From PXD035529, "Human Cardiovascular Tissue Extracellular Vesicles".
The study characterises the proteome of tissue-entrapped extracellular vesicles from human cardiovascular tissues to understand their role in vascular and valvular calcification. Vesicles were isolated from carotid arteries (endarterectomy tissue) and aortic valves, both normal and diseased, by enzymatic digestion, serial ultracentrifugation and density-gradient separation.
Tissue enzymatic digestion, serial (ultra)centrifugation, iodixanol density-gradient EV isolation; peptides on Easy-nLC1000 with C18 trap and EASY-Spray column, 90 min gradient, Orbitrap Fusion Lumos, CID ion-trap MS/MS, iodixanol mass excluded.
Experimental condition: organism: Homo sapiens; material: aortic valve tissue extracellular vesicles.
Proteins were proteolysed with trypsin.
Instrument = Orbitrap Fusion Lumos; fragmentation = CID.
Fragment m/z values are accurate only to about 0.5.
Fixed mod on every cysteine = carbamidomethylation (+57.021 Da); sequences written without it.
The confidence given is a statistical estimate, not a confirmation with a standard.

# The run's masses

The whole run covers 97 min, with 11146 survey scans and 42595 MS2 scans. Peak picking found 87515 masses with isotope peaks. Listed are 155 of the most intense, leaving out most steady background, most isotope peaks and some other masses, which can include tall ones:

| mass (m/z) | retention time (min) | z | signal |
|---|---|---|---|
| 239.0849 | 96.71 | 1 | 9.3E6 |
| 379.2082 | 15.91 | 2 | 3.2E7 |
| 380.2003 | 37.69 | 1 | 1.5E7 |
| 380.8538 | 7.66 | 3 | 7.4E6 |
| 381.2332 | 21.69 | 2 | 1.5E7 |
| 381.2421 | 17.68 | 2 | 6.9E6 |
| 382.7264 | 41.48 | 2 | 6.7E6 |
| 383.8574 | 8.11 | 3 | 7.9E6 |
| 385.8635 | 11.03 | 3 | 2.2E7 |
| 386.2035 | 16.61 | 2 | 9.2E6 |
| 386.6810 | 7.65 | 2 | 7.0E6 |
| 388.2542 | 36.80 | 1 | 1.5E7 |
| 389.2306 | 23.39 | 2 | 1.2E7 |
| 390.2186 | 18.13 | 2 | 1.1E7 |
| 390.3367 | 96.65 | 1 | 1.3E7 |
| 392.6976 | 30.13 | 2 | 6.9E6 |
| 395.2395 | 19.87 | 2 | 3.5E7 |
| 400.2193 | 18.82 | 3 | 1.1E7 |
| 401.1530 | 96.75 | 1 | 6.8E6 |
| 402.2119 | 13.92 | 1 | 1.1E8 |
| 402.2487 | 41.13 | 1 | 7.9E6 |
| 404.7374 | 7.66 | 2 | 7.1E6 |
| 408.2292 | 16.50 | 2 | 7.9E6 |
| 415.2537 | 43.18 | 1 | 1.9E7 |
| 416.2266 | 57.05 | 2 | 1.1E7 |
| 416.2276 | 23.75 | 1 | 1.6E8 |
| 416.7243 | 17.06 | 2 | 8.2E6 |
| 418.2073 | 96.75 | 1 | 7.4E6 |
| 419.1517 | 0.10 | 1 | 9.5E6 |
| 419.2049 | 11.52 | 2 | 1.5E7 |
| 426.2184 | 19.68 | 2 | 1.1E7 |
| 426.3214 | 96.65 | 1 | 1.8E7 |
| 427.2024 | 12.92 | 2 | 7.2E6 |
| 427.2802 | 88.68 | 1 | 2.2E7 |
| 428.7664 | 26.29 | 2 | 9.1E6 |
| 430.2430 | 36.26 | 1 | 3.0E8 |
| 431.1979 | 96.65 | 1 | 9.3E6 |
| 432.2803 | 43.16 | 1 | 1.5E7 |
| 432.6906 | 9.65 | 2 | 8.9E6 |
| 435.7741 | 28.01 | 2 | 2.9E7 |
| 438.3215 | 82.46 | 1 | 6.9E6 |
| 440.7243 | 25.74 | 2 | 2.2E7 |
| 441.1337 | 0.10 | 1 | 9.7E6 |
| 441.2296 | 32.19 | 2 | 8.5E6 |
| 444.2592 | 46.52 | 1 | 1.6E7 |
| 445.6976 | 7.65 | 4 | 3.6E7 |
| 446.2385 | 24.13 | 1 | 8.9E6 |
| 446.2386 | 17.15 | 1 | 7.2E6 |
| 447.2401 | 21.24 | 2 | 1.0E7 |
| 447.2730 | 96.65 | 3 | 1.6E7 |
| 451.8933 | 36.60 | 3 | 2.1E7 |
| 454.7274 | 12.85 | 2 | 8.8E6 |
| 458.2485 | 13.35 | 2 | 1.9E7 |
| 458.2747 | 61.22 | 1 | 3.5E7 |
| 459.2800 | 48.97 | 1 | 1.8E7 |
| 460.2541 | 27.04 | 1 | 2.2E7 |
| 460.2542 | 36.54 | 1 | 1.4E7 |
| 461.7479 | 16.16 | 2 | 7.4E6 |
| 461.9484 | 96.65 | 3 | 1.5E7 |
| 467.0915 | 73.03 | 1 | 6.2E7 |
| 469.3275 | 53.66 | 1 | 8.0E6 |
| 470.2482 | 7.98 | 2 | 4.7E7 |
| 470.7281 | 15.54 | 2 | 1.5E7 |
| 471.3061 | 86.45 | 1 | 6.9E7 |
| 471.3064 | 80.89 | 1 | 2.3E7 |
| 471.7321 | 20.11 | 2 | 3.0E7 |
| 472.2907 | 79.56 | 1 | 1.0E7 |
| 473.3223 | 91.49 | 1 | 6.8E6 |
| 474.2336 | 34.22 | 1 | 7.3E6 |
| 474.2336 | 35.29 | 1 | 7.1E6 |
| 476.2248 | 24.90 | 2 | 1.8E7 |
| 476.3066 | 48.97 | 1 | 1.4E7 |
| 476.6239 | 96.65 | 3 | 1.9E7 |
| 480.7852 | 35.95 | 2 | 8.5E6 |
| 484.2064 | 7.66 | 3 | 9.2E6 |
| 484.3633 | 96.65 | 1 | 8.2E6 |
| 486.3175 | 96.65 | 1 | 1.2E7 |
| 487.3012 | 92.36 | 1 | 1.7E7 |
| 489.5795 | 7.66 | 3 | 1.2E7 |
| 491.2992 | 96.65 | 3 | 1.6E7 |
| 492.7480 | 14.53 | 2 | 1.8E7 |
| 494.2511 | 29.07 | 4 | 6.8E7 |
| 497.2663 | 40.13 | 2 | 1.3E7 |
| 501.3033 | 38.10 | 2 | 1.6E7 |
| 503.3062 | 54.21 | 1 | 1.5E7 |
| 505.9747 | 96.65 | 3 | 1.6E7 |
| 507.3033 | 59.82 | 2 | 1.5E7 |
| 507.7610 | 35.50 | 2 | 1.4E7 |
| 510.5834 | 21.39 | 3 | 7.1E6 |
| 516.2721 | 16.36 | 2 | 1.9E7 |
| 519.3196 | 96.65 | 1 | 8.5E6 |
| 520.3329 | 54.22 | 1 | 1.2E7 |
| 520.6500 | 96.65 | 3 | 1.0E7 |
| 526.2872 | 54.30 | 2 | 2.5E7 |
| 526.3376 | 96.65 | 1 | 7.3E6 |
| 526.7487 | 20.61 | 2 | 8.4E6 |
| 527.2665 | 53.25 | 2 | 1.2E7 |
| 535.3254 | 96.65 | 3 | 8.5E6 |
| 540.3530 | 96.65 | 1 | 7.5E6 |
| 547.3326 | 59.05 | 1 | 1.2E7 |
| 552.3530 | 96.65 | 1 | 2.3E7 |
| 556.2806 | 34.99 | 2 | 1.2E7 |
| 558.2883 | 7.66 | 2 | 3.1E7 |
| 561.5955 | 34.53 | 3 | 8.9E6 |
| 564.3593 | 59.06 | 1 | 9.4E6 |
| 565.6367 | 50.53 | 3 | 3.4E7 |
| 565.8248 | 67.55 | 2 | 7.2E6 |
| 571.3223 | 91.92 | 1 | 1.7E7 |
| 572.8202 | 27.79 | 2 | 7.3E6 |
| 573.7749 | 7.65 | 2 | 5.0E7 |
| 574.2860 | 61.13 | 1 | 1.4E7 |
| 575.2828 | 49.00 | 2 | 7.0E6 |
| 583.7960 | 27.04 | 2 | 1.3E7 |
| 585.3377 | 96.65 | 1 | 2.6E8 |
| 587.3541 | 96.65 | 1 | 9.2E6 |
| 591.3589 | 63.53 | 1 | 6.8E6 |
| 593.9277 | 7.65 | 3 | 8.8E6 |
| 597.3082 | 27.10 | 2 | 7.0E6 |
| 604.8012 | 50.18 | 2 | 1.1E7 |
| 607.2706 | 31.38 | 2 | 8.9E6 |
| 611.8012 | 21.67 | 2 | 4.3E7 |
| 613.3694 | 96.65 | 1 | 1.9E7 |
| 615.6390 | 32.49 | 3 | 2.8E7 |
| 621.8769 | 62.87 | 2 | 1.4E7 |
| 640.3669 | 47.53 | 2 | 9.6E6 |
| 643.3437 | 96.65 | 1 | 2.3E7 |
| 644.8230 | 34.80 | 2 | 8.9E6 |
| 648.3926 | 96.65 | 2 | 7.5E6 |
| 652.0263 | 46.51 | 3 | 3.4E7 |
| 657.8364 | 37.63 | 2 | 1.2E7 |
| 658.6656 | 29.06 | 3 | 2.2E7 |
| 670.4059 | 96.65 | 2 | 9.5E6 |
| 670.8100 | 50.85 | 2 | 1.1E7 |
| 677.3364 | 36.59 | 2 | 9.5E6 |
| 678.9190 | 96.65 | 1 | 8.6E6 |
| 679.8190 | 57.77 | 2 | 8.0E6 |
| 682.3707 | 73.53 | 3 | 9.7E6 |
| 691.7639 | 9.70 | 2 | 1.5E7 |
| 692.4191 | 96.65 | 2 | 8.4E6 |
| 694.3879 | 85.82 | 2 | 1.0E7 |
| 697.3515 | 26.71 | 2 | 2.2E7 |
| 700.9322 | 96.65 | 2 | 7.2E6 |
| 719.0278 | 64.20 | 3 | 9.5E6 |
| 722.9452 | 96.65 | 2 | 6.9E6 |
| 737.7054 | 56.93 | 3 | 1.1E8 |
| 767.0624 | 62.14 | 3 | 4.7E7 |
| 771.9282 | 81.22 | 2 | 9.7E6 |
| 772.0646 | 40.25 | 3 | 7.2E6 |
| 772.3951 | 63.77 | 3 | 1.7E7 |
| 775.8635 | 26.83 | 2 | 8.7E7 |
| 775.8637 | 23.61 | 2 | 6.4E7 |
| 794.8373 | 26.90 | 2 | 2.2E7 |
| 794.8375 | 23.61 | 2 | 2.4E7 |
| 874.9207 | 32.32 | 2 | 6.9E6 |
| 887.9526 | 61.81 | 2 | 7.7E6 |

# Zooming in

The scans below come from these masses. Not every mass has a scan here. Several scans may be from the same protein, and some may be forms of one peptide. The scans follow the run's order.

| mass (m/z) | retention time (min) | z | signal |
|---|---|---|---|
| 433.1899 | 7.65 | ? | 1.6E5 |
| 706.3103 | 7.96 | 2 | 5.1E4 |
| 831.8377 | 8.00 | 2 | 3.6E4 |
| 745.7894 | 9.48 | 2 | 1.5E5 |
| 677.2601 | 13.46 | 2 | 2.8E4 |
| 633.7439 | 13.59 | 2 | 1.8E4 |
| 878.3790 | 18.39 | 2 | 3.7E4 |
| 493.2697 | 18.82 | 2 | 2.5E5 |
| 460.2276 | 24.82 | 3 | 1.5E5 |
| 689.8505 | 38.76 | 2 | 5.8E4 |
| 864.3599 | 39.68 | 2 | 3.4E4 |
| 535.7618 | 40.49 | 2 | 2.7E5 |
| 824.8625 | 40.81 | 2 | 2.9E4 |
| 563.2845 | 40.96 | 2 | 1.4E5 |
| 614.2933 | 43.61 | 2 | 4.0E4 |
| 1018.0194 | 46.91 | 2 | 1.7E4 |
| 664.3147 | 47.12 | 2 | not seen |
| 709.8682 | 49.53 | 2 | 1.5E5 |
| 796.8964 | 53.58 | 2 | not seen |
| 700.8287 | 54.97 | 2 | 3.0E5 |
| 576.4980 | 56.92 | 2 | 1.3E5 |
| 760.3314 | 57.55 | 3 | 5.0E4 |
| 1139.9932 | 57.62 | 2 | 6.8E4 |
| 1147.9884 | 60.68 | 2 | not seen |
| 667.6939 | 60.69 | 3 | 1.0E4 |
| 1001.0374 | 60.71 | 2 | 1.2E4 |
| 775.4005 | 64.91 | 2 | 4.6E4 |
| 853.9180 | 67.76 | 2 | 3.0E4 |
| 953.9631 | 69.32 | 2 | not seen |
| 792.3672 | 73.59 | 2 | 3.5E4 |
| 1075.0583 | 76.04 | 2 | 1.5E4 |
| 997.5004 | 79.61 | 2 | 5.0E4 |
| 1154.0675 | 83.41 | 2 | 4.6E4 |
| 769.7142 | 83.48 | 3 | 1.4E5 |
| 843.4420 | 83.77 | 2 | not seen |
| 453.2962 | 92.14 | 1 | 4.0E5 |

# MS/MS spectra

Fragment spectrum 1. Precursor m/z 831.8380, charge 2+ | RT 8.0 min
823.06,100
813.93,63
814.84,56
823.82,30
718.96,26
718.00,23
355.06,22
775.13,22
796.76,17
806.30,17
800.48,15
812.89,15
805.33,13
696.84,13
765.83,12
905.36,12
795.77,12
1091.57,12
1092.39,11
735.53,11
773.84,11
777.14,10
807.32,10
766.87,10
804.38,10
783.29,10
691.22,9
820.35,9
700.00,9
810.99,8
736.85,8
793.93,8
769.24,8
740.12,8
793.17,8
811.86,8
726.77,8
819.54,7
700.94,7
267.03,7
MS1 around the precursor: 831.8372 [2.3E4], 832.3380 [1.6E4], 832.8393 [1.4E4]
Sequence: ENAEQGEVDM(+31.99)ESHR
Match confidence: about even, 40%
Annotation:
691.22	y(5)
740.12	b(7)-H2O
806.30	y(6)
807.32	y(6) isotope
823.06	precursor-H2O++
905.36	y(7)
1091.57	y(9)

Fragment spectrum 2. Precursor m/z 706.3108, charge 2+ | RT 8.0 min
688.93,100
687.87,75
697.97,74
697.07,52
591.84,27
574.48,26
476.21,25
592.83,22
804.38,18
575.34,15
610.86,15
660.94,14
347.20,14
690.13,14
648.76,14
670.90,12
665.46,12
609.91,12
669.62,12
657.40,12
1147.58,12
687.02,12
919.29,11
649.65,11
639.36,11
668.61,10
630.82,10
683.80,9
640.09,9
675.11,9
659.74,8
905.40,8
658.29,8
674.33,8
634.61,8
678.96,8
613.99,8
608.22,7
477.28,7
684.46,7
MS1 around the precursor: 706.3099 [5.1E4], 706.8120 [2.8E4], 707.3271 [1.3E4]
Sequence: TM(+31.99)QNTNDVETAR
Match confidence: highly likely, 85%
Annotation:
347.20	y(3)
476.21	y(4)
477.28	y(4) isotope
574.48	y(10)++
575.34	y(5)
608.22	b(5)
697.07	precursor-H2O++
804.38	y(7)
905.40	y(8)
919.29	b(8)-NH3
1147.58	y(10)

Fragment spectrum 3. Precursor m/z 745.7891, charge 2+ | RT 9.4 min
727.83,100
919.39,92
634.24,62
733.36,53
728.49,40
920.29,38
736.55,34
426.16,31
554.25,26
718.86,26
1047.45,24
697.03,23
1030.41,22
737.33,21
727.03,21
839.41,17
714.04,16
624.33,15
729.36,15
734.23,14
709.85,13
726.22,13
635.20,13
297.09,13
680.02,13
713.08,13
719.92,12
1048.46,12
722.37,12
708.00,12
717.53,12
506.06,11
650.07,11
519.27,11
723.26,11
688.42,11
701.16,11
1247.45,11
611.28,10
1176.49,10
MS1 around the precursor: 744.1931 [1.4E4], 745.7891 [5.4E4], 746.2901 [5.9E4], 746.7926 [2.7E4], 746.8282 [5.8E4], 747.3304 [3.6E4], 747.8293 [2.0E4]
Sequence: ENAEQGEVDM(+15.99)ESH
Match confidence: almost certain, 99%
Annotation:
297.09	b(3)-H2O
426.16	b(4)-H2O
519.27	y(4)
554.25	b(5)-H2O
611.28	b(6)-H2O
624.33	y(11)++
634.24	y(5)
635.20	y(5) isotope
733.36	y(6)
734.23	y(6) isotope
736.55	precursor-H2O++
839.41	b(8)-H2O
919.39	y(8)
920.29	y(8) isotope
1030.41	y(9)-NH3
1047.45	y(9)
1048.46	y(9) isotope
1176.49	y(10)
1247.45	y(11)

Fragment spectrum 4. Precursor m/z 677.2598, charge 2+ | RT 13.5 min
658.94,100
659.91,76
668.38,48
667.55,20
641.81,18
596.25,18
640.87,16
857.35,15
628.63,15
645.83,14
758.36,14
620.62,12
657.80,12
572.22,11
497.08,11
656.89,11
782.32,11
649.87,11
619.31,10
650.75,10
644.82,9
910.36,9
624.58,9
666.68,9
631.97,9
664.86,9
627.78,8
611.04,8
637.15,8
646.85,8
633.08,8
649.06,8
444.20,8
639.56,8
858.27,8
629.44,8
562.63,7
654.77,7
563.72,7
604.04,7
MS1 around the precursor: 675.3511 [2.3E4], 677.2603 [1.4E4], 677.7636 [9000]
Against scan 3, the neutral mass is about 137.06 Da lighter. Shifted by that mass: that scan's y(5) to 497.08 (y(4) here), y(6) to 596.25 (y(5) here), y(8) to 782.32 (y(7) here), y(9) to 910.36 (y(8) here).
Sequence: ENAEQGEVDM(+15.99)ES
Match confidence: more likely than not, 80%
Annotation:
444.20	b(4)
497.08	y(4)
572.22	b(5)
596.25	y(5)
668.38	precursor-H2O++
758.36	b(7)
782.32	y(7)
857.35	b(8)
858.27	b(8) isotope
910.36	y(8)

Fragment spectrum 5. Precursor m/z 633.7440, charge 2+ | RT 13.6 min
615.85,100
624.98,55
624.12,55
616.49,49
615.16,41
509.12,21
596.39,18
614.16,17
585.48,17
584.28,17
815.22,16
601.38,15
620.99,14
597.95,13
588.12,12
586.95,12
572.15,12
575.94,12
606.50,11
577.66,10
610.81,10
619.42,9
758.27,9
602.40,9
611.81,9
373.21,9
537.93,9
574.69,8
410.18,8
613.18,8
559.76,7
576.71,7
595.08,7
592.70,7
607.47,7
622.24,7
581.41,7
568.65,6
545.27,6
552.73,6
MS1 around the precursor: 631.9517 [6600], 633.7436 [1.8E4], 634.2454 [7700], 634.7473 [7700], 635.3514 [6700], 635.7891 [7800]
Sequence: unknown

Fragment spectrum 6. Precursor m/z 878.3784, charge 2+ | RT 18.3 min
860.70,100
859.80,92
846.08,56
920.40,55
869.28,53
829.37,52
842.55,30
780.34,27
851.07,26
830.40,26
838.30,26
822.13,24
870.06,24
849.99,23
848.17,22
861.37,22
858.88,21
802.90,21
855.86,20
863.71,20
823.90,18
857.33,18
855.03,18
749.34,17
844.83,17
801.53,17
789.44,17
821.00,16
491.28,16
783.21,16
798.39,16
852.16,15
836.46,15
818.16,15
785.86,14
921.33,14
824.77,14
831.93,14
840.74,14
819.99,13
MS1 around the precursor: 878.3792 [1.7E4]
Sequence: no peptide assigned

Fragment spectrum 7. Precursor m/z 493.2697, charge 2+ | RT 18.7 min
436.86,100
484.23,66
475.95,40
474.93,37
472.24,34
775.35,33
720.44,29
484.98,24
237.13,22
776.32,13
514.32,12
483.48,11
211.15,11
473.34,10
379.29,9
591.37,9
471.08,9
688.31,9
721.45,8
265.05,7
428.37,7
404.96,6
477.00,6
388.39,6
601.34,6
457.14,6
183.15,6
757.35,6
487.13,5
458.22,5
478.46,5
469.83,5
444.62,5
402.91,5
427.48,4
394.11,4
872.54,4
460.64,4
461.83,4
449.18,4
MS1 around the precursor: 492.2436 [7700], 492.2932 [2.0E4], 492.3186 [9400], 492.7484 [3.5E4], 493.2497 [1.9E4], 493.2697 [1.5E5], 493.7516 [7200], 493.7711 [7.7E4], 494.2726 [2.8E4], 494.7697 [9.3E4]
Sequence: LPSSEPLSR
Match confidence: almost certain, 99%
Annotation:
183.15	a(2)
211.15	b(2)
237.13	y(4)++
379.29	y(7)-H2O++
388.39	y(7)++
436.86	y(8)++
472.24	y(4)
473.34	y(4) isotope
484.23	precursor-H2O++
514.32	b(5)
601.34	y(5)
688.31	y(6)
757.35	y(7)-H2O
775.35	y(7)
776.32	y(7) isotope
872.54	y(8)

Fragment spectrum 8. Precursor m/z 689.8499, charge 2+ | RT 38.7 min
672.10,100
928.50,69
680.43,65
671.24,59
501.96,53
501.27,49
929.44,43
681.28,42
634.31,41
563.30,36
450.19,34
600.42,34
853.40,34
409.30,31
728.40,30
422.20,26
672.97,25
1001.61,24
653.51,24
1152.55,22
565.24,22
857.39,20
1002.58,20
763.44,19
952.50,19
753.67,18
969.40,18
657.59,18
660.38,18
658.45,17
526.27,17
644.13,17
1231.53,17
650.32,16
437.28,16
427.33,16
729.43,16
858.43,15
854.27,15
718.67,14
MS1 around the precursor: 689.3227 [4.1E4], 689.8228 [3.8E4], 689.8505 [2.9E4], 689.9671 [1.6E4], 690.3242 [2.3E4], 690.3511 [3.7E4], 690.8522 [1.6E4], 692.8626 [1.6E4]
Sequence: LIEAVDNM(+31.99)LSNK
Match confidence: less likely, 25%
Annotation:
409.30	b(4)-H2O
427.33	b(4)
526.27	b(5)
680.43	precursor-H2O++
853.40	y(7)
854.27	y(7) isotope
952.50	y(8)
1152.55	y(10)

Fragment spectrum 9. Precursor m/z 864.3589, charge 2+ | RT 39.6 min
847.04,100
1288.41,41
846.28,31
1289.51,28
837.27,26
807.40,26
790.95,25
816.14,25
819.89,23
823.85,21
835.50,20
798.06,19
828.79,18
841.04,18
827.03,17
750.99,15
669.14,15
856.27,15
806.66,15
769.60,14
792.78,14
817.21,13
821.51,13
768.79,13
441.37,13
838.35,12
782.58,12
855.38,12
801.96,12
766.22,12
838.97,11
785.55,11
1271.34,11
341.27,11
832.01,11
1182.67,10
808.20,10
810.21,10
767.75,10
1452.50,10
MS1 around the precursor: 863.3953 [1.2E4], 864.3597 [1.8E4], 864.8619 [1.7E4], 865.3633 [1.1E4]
Sequence: NILVSDM(+15.99)EM(+31.99)NEQQE
Match confidence: about even, 40%
Annotation:
341.27	b(3)
810.21	y(6)
855.38	precursor-H2O++
1271.34	y(10)-NH3
1288.41	y(10)
1289.51	y(10) isotope
1452.50	b(12)

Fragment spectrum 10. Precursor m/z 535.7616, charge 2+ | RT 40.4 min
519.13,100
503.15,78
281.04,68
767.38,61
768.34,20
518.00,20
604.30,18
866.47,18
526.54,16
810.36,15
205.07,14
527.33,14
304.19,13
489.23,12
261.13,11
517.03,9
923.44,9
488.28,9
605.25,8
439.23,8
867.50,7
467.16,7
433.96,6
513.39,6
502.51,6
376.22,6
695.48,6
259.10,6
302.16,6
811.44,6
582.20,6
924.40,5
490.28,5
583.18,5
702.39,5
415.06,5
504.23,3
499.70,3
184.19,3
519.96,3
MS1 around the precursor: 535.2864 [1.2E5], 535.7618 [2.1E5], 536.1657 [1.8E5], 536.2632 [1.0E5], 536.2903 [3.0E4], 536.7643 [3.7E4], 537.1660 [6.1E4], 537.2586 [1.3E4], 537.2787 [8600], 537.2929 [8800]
Sequence: FGVYDIDNK
Match confidence: almost certain, 99%
Annotation:
205.07	b(2)
261.13	y(2)
304.19	b(3)
376.22	y(3)
439.23	a(4)
467.16	b(4)
489.23	y(4)
490.28	y(4) isotope
526.54	precursor-H2O++
582.20	b(5)
604.30	y(5)
605.25	y(5) isotope
695.48	b(6)
767.38	y(6)
768.34	y(6) isotope
810.36	b(7)
811.44	b(7) isotope
866.47	y(7)
867.50	y(7) isotope
923.44	y(8)
924.40	b(8)

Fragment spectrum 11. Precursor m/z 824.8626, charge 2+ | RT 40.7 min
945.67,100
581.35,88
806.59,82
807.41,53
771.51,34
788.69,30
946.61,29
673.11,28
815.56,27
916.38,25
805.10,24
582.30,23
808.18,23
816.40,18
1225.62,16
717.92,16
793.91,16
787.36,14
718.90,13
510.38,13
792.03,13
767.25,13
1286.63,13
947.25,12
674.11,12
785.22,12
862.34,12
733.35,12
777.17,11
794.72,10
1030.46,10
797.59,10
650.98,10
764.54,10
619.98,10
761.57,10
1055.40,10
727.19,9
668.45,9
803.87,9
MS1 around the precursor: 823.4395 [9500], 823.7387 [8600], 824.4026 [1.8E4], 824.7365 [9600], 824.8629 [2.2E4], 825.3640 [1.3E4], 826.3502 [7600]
Sequence: AM(+31.99)QEQLENYDFTK
Match confidence: about even, 40%
Annotation:
510.38	y(4)
733.35	b(6)
787.36	y(6)
862.34	b(7)
916.38	y(7)
1286.63	y(10)

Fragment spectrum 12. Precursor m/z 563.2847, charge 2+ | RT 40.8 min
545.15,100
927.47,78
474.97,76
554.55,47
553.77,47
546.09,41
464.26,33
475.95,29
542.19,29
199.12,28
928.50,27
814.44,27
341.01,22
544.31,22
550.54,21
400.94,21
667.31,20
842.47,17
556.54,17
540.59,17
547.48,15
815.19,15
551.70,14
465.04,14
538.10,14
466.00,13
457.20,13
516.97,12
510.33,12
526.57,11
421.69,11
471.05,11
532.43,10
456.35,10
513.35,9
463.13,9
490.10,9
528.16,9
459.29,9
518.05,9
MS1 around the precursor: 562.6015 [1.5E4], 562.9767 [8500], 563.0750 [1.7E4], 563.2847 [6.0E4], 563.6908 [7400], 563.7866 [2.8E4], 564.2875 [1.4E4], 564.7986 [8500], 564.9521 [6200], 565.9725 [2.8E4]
Sequence: VVLFEM(+31.99)EAR
Match confidence: highly likely, 90%
Annotation:
199.12	b(2)
459.29	b(4)
464.26	y(7)++
538.10	y(4)
554.55	precursor-H2O++
667.31	y(5)
814.44	y(6)
927.47	y(7)
928.50	y(7) isotope

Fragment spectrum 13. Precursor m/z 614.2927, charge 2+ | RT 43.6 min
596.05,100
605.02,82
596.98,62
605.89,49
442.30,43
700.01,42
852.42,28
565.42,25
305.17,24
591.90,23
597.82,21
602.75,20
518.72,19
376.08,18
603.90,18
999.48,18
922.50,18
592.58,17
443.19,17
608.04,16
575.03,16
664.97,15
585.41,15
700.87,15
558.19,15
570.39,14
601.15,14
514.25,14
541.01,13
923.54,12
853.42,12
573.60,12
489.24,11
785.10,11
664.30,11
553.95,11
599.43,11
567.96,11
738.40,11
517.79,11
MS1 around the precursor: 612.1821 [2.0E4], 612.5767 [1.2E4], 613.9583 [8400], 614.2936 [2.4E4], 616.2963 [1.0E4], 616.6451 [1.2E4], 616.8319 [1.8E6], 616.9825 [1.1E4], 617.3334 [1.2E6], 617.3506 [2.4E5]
Sequence: NNFTDFTNVR
Match confidence: highly likely, 90%
Annotation:
376.08	b(3)
489.24	y(4)
605.02	precursor-H2O++
852.42	y(7)
853.42	y(7) isotope
999.48	y(8)

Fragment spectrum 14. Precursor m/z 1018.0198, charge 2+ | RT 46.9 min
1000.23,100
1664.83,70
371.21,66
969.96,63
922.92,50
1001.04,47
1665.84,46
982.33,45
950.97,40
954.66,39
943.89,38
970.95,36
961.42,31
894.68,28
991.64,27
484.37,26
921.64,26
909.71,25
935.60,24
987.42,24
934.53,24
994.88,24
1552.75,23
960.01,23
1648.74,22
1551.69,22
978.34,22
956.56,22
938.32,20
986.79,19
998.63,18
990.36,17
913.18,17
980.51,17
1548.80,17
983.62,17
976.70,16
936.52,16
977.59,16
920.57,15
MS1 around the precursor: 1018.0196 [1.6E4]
Sequence: TQVTVQYM(+15.99)QDNGAVIPVR
Match confidence: about even, 60%
Annotation:
371.21	y(3)
484.37	y(4)
894.68	y(16)-H2O++
1551.69	b(14)
1552.75	b(14) isotope
1664.83	b(15)
1665.84	b(15) isotope

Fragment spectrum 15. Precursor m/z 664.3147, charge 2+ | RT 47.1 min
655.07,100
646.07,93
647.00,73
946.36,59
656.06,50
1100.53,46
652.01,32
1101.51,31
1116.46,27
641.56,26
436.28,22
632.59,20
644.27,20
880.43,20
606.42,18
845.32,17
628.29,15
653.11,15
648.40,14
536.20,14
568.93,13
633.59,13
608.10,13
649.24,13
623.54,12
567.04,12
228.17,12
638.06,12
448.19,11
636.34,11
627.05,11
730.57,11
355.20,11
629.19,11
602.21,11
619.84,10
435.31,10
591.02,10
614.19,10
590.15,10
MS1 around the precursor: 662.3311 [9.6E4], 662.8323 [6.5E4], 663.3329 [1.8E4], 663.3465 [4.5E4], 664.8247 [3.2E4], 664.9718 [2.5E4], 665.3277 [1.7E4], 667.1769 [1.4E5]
Sequence: unassigned

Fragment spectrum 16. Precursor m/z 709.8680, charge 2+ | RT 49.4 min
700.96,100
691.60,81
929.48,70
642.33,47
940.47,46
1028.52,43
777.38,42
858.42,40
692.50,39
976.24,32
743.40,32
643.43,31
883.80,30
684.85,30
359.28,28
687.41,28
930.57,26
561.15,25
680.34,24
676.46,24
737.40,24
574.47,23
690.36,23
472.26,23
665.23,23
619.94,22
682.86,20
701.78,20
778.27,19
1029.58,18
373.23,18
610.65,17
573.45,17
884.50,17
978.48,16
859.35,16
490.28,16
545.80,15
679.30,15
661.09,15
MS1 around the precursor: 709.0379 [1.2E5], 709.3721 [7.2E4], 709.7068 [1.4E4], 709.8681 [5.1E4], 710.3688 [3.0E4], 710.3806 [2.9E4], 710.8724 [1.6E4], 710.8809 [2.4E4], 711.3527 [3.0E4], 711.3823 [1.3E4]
Sequence: GFSVVADTPELQR
Match confidence: almost certain, 99%
Annotation:
373.23	b(4)-H2O
472.26	b(5)-H2O
490.28	b(5)
561.15	b(6)
642.33	y(5)
676.46	b(7)
700.96	precursor-H2O++
743.40	y(6)
777.38	b(8)
778.27	b(8) isotope
858.42	y(7)
859.35	y(7) isotope
929.48	y(8)
930.57	y(8) isotope
1028.52	y(9)
1029.58	y(9) isotope

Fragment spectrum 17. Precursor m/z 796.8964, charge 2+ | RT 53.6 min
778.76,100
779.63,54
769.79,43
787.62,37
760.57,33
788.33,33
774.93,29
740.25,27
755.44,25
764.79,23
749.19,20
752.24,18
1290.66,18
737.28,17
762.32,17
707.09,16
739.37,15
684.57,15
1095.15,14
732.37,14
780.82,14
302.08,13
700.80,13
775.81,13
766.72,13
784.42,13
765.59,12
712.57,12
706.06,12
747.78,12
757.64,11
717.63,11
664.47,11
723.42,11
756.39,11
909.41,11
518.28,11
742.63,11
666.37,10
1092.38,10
Sequence: DQVELVENM(+31.99)VTVGK
Match confidence: less likely, 35%
Annotation:
666.37	y(6) or b(6)-H2O
684.57	b(6)
787.62	precursor-H2O++
909.41	y(8) or b(8)-H2O
1290.66	b(11)

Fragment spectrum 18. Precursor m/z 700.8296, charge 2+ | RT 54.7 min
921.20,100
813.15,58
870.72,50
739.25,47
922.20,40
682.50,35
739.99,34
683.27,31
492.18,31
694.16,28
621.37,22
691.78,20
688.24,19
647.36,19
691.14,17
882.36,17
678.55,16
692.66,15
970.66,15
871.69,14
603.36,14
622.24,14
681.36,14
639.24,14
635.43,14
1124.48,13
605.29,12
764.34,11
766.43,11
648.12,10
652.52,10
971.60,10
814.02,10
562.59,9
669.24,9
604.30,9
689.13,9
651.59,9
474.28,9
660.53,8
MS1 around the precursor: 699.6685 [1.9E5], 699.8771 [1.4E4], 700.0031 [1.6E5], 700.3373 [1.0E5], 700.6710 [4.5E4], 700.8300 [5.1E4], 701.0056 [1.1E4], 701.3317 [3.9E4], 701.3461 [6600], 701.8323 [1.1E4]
Sequence: YLLEQDFPGM(+31.99)R
Match confidence: about even, 40%
Annotation:
474.28	y(4)-H2O
492.18	y(4)
639.24	y(5)
647.36	b(5)
691.78	precursor-H2O++
882.36	y(7)
1124.48	y(9)

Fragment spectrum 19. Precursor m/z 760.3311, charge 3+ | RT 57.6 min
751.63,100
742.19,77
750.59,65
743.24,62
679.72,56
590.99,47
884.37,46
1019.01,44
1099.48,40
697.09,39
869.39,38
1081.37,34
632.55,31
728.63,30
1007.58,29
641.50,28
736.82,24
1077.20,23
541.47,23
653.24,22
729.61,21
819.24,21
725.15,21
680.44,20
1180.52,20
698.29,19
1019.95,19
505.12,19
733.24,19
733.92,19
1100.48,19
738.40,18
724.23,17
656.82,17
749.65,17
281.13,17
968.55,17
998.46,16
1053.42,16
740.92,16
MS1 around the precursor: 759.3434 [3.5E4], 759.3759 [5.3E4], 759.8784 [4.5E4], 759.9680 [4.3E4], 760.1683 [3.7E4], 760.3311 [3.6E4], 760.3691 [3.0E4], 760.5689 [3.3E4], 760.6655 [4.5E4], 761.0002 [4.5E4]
Sequence: NNSDQM(+15.99)VYIVTEDTDDFTR
Match confidence: highly likely, 90%
Annotation:
541.47	b(9)++ or y(9)-H2O++
590.99	b(10)++
632.55	b(11)-H2O++
641.50	b(11)++
653.24	y(5)
697.09	b(12)-H2O++
869.39	y(7)
998.46	y(8)
1053.42	b(18)++ or a(9)
1081.37	b(9)
1099.48	y(9)
1100.48	y(9) isotope
1180.52	b(10)

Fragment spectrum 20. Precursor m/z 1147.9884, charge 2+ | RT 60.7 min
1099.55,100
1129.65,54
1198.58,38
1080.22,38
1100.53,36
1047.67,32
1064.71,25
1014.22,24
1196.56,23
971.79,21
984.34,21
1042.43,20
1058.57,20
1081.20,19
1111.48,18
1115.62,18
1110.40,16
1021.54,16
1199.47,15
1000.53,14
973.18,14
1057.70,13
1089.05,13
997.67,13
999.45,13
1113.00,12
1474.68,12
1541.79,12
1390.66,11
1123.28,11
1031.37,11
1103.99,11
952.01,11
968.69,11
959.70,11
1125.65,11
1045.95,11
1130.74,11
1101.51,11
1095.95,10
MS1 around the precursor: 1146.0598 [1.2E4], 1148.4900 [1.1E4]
Sequence: NNSDQM(+31.99)VYIVTEDTDDFTR
Match confidence: about even, 40%
Annotation:
984.34	b(8)
1099.55	y(9)
1100.53	y(9) isotope
1196.56	b(10)
1198.58	y(10)
1199.47	y(10) isotope
1474.68	y(12)
1541.79	b(13)

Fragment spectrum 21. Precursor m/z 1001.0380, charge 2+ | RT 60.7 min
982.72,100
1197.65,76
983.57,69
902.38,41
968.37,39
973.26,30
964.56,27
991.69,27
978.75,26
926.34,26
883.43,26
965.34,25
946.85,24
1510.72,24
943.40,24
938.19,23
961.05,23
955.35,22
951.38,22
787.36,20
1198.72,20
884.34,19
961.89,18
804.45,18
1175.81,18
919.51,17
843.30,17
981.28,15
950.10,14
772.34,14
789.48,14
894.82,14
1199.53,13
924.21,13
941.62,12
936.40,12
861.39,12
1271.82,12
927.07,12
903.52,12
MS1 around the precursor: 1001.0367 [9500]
Sequence: YDVIANQPVVIDNGSGVIK
Match confidence: highly likely, 85%
Annotation:
772.34	y(8)-NH3
787.36	b(7)-NH3
789.48	y(8)
804.45	b(7)
883.43	b(8)-H2O
902.38	y(9)
903.52	y(9) isotope
919.51	y(18)++
1197.65	y(12)
1198.72	y(12) isotope
1510.72	y(15)

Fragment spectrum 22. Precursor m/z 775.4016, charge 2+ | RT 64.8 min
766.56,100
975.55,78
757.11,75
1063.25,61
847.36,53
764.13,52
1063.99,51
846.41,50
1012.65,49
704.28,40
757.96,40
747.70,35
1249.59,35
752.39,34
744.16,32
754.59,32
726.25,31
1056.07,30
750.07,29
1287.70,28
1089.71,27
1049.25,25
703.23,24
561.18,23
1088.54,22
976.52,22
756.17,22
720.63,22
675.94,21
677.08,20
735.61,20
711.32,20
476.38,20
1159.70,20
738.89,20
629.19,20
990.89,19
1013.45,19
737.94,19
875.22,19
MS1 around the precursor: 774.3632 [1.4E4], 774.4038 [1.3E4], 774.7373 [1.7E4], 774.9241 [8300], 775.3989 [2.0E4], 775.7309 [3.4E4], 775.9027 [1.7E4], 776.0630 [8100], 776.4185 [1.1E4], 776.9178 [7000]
Sequence: VM(+31.99)AGALEGDIFIGPK
Match confidence: highly likely, 90%
Annotation:
561.18	y(5)
704.28	b(7)
766.56	precursor-H2O++
846.41	y(8)
975.55	y(9)
976.52	y(9) isotope
1088.54	y(10)
1159.70	y(11)
1249.59	b(12)
1287.70	y(13)

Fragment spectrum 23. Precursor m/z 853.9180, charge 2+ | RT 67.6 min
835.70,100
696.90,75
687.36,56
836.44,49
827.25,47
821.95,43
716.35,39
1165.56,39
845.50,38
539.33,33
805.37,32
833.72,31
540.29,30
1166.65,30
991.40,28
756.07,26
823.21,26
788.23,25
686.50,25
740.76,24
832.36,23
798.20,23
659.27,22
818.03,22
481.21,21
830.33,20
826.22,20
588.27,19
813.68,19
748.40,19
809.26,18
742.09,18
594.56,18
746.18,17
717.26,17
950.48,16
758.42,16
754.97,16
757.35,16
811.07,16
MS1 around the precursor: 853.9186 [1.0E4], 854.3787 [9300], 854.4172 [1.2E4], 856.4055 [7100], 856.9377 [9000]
Sequence: LLDTVDDM(+31.99)LANDIAR
Match confidence: about even, 40%
Annotation:
588.27	y(5)
659.27	y(6)
740.76	y(13)++
1165.56	y(10)
1166.65	y(10) isotope

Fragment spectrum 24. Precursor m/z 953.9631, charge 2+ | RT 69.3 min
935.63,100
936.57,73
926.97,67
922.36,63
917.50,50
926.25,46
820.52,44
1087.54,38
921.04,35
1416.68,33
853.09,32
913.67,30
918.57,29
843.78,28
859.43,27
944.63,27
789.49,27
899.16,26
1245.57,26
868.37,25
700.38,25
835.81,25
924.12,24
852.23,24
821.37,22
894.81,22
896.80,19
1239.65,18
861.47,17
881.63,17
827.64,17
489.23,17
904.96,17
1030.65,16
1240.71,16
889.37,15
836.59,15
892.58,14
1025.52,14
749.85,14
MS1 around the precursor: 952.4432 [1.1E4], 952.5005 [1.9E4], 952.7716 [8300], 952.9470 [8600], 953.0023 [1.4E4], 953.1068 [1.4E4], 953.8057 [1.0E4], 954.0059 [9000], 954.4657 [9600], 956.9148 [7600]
Sequence: EAEFGQGTGPIW(+31.99)LNEVK
Match confidence: about even, 40%
Annotation:
489.23	y(4)
789.49	y(14)++
820.52	y(6)
821.37	y(6) isotope
859.43	b(9)-H2O
1030.65	y(8)
1087.54	y(9) or b(11)
1245.57	y(11)

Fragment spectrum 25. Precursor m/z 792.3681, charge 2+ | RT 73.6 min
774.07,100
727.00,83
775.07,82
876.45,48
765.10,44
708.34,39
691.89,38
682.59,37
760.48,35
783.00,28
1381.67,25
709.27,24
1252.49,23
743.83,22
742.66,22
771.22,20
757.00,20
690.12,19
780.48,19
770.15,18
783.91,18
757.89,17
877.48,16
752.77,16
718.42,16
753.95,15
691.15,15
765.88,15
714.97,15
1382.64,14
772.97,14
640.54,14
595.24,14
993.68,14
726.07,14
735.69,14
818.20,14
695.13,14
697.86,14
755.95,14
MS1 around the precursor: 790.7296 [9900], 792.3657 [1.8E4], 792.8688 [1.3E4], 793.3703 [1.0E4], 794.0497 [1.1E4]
Sequence: TGDTGM(+31.99)LPANYVEAI
Match confidence: less likely, 35%
Annotation:
595.24	b(6)
708.34	y(6) or b(7)
876.45	y(8)
877.48	y(8) isotope
1252.49	b(12)
1381.67	b(13)
1382.64	b(13) isotope

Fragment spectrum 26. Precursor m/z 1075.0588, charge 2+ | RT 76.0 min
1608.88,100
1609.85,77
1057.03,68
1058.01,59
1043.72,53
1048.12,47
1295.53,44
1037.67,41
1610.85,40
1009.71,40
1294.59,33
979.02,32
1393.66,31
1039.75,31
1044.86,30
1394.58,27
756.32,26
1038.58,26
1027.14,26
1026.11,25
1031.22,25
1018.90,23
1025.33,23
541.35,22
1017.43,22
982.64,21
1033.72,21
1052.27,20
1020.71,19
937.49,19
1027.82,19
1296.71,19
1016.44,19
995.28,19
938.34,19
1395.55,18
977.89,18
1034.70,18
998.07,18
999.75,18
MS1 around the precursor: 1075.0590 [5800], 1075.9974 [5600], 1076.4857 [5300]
Sequence: not identified

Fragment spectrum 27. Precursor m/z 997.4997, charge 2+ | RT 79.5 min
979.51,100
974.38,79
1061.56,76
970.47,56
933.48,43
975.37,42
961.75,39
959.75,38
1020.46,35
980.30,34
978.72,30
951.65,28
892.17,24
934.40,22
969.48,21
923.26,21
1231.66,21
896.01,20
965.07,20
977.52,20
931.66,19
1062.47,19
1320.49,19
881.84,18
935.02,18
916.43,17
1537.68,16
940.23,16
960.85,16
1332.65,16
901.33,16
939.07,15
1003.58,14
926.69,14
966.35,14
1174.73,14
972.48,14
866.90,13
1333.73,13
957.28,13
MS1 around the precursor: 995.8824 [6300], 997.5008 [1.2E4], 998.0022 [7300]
Sequence: NTFAEVTGLSPGVTYYFK
Match confidence: highly likely, 90%
Annotation:
916.43	b(9)-NH3
933.48	b(9)
934.40	b(9) isotope
974.38	y(8)
975.37	y(8) isotope
1003.58	b(10)-NH3
1020.46	b(10)
1061.56	y(9)
1062.47	y(9) isotope
1174.73	y(10) or b(12)
1231.66	y(11)
1332.65	y(12)
1333.73	y(12) isotope
1537.68	b(15)

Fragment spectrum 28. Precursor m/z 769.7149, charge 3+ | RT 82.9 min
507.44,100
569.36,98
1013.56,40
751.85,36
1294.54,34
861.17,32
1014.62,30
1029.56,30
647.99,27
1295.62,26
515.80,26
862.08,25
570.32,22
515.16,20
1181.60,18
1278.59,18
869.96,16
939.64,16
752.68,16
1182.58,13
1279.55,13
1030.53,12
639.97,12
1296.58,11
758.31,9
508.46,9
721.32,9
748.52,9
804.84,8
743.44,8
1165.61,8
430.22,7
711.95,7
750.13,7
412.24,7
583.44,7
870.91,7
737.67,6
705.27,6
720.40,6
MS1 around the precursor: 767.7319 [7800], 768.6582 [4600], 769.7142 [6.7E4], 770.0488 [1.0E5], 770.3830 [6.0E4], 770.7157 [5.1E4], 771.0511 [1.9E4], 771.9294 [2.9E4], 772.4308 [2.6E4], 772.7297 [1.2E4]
Sequence: GTEAAGAM(+15.99)FLEAIPM(+31.99)SIPPEVK
Match confidence: about even, 40%
Annotation:
412.24	b(5)-H2O
430.22	b(5)
569.36	y(5)
570.32	y(5) isotope
583.44	b(12)++
639.97	b(13)++
705.27	b(8)
861.17	b(17)-H2O++
869.96	b(17)++
939.64	y(17)++
1029.56	y(9)
1030.53	y(9) isotope
1165.61	b(12)
1278.59	b(13)
1279.55	b(13) isotope

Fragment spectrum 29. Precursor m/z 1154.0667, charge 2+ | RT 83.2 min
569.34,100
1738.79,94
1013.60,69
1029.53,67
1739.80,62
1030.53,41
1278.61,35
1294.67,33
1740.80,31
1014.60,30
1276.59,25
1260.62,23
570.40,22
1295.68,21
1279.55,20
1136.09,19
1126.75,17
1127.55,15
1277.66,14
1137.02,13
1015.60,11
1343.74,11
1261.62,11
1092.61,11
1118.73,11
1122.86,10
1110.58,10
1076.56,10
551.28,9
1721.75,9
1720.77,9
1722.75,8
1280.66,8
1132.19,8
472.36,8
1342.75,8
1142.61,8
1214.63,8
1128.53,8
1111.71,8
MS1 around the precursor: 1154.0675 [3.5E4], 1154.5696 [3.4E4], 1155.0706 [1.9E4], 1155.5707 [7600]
Sequence: GTEAAGAM(+31.99)FLEAIPM(+15.99)SIPPEVK
Match confidence: less likely, 35%
Annotation:
472.36	y(4)
551.28	y(5)-H2O
569.34	y(5)
570.40	y(5) isotope
1013.60	y(9)
1014.60	y(9) isotope
1092.61	b(11)-H2O
1110.58	b(11)
1111.71	b(11) isotope
1126.75	y(10)
1276.59	b(13)-H2O
1277.66	b(13)-H2O isotope
1294.67	b(13)
1295.68	b(13) isotope
1720.77	b(17)-H2O
1721.75	b(17)-H2O isotope
1738.79	b(17)
1739.80	b(17) isotope

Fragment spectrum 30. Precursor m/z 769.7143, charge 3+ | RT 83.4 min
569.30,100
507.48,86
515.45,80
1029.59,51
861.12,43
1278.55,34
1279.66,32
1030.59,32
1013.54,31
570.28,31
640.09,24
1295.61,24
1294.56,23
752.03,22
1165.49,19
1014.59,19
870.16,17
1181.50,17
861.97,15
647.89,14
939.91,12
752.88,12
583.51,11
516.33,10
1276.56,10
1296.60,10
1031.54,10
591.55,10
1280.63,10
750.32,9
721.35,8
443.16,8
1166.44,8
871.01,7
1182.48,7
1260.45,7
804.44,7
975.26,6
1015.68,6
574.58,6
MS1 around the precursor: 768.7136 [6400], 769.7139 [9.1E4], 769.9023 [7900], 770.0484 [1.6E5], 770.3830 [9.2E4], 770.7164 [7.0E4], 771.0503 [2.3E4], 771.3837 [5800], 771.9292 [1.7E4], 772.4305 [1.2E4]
Sequence: GTEAAGAM(+15.99)FLEAIPM(+31.99)SIPPEVK
Match confidence: about even, 40%
Annotation:
515.45	y(9)++
569.30	y(5)
570.28	y(5) isotope
583.51	b(12)++
640.09	b(13)++
804.44	b(16)-H2O++
861.12	b(17)-H2O++
870.16	b(17)++
939.91	y(17)++
975.26	y(18)++
1029.59	y(9)
1030.59	y(9) isotope
1165.49	b(12)
1166.44	b(12) isotope
1260.45	b(13)-H2O
1278.55	b(13)
1279.66	b(13) isotope

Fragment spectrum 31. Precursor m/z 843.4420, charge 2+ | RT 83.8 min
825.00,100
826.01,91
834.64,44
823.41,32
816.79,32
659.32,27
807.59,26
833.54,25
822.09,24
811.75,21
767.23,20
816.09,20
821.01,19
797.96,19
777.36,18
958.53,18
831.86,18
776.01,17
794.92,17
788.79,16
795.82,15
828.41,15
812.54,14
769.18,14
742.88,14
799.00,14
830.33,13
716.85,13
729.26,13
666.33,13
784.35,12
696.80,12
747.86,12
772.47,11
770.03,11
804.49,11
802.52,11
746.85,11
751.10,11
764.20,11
Sequence: QEVEELWIGLNDLK
Match confidence: about even, 60%
Annotation:
659.32	y(6)
772.47	y(7)
834.64	precursor-H2O++
958.53	y(8)

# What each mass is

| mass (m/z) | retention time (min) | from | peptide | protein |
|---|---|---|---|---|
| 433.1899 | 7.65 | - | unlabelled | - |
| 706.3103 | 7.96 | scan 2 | TM(+31.99)QNTNDVETAR | CTNNB1 |
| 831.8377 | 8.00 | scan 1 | ENAEQGEVDM(+31.99)ESHR (only a guess) | CD99, if the peptide is right |
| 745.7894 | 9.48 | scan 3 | ENAEQGEVDM(+15.99)ESH | CD99 |
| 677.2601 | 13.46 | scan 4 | ENAEQGEVDM(+15.99)ES (uncertain) | CD99, if the peptide is right |
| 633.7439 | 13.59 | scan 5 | unlabelled | - |
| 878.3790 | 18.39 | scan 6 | unlabelled | - |
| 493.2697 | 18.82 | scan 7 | LPSSEPLSR | SSPN |
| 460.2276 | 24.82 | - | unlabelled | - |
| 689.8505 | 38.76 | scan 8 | LIEAVDNM(+31.99)LSNK (only a guess) | EHD4, if the peptide is right |
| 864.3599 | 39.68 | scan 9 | NILVSDM(+15.99)EM(+31.99)NEQQE (only a guess) | MRC2, if the peptide is right |
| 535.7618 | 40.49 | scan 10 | FGVYDIDNK | CPNE3 |
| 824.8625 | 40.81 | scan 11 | AM(+31.99)QEQLENYDFTK (only a guess) | EHD4, if the peptide is right |
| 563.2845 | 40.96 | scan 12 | VVLFEM(+31.99)EAR | CPNE3 |
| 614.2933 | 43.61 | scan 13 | NNFTDFTNVR | HINT3 |
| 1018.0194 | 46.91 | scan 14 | TQVTVQYM(+15.99)QDNGAVIPVR (uncertain) | MAT1A, if the peptide is right |
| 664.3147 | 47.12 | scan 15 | unlabelled | - |
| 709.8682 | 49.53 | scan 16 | GFSVVADTPELQR | LASP1 |
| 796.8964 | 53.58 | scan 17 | DQVELVENM(+31.99)VTVGK (only a guess) | HINT3, if the peptide is right |
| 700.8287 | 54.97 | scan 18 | YLLEQDFPGM(+31.99)R (only a guess) | EHD4 (or a close relative), if the peptide is right |
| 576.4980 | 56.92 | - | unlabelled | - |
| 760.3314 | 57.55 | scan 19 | NNSDQM(+15.99)VYIVTEDTDDFTR | PLSCR4 |
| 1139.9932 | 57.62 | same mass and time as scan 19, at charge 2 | NNSDQM(+15.99)VYIVTEDTDDFTR | PLSCR4 |
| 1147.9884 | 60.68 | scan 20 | NNSDQM(+31.99)VYIVTEDTDDFTR (only a guess) | PLSCR4, if the peptide is right |
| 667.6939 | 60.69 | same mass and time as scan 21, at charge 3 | YDVIANQPVVIDNGSGVIK | ACTR1A |
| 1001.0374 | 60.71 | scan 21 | YDVIANQPVVIDNGSGVIK | ACTR1A |
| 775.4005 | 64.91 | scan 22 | VM(+31.99)AGALEGDIFIGPK | ACTR1A (or a close relative) |
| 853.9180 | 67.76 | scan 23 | LLDTVDDM(+31.99)LANDIAR (only a guess) | EHD1, if the peptide is right |
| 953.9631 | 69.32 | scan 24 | EAEFGQGTGPIW(+31.99)LNEVK (only a guess) | CD163, if the peptide is right |
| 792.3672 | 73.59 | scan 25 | TGDTGM(+31.99)LPANYVEAI (only a guess) | LASP1, if the peptide is right |
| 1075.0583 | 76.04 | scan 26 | unlabelled | - |
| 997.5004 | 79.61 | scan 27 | NTFAEVTGLSPGVTYYFK | FN1 |
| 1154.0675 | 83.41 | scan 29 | GTEAAGAM(+31.99)FLEAIPM(+15.99)SIPPEVK (only a guess) | SERPINA1, if the peptide is right |
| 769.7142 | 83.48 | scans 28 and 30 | GTEAAGAM(+15.99)FLEAIPM(+31.99)SIPPEVK (only a guess) | SERPINA1, if the peptide is right |
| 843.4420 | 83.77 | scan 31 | QEVEELWIGLNDLK (uncertain) | MRC2, if the peptide is right |
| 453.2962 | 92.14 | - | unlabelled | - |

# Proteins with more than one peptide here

- Scans 10 and 12: 2 peptides of Copine-3 (CPNE3, O75131). These scans cover residues 77-85 and 140-148 of its 537 residues.
- Scans 21 and 22: 2 peptides of Alpha-centractin (ACTR1A, P61163). These scans cover residues 4-22 and 47-61 of its 376 residues. 1 of the peptides could also come from a close relative.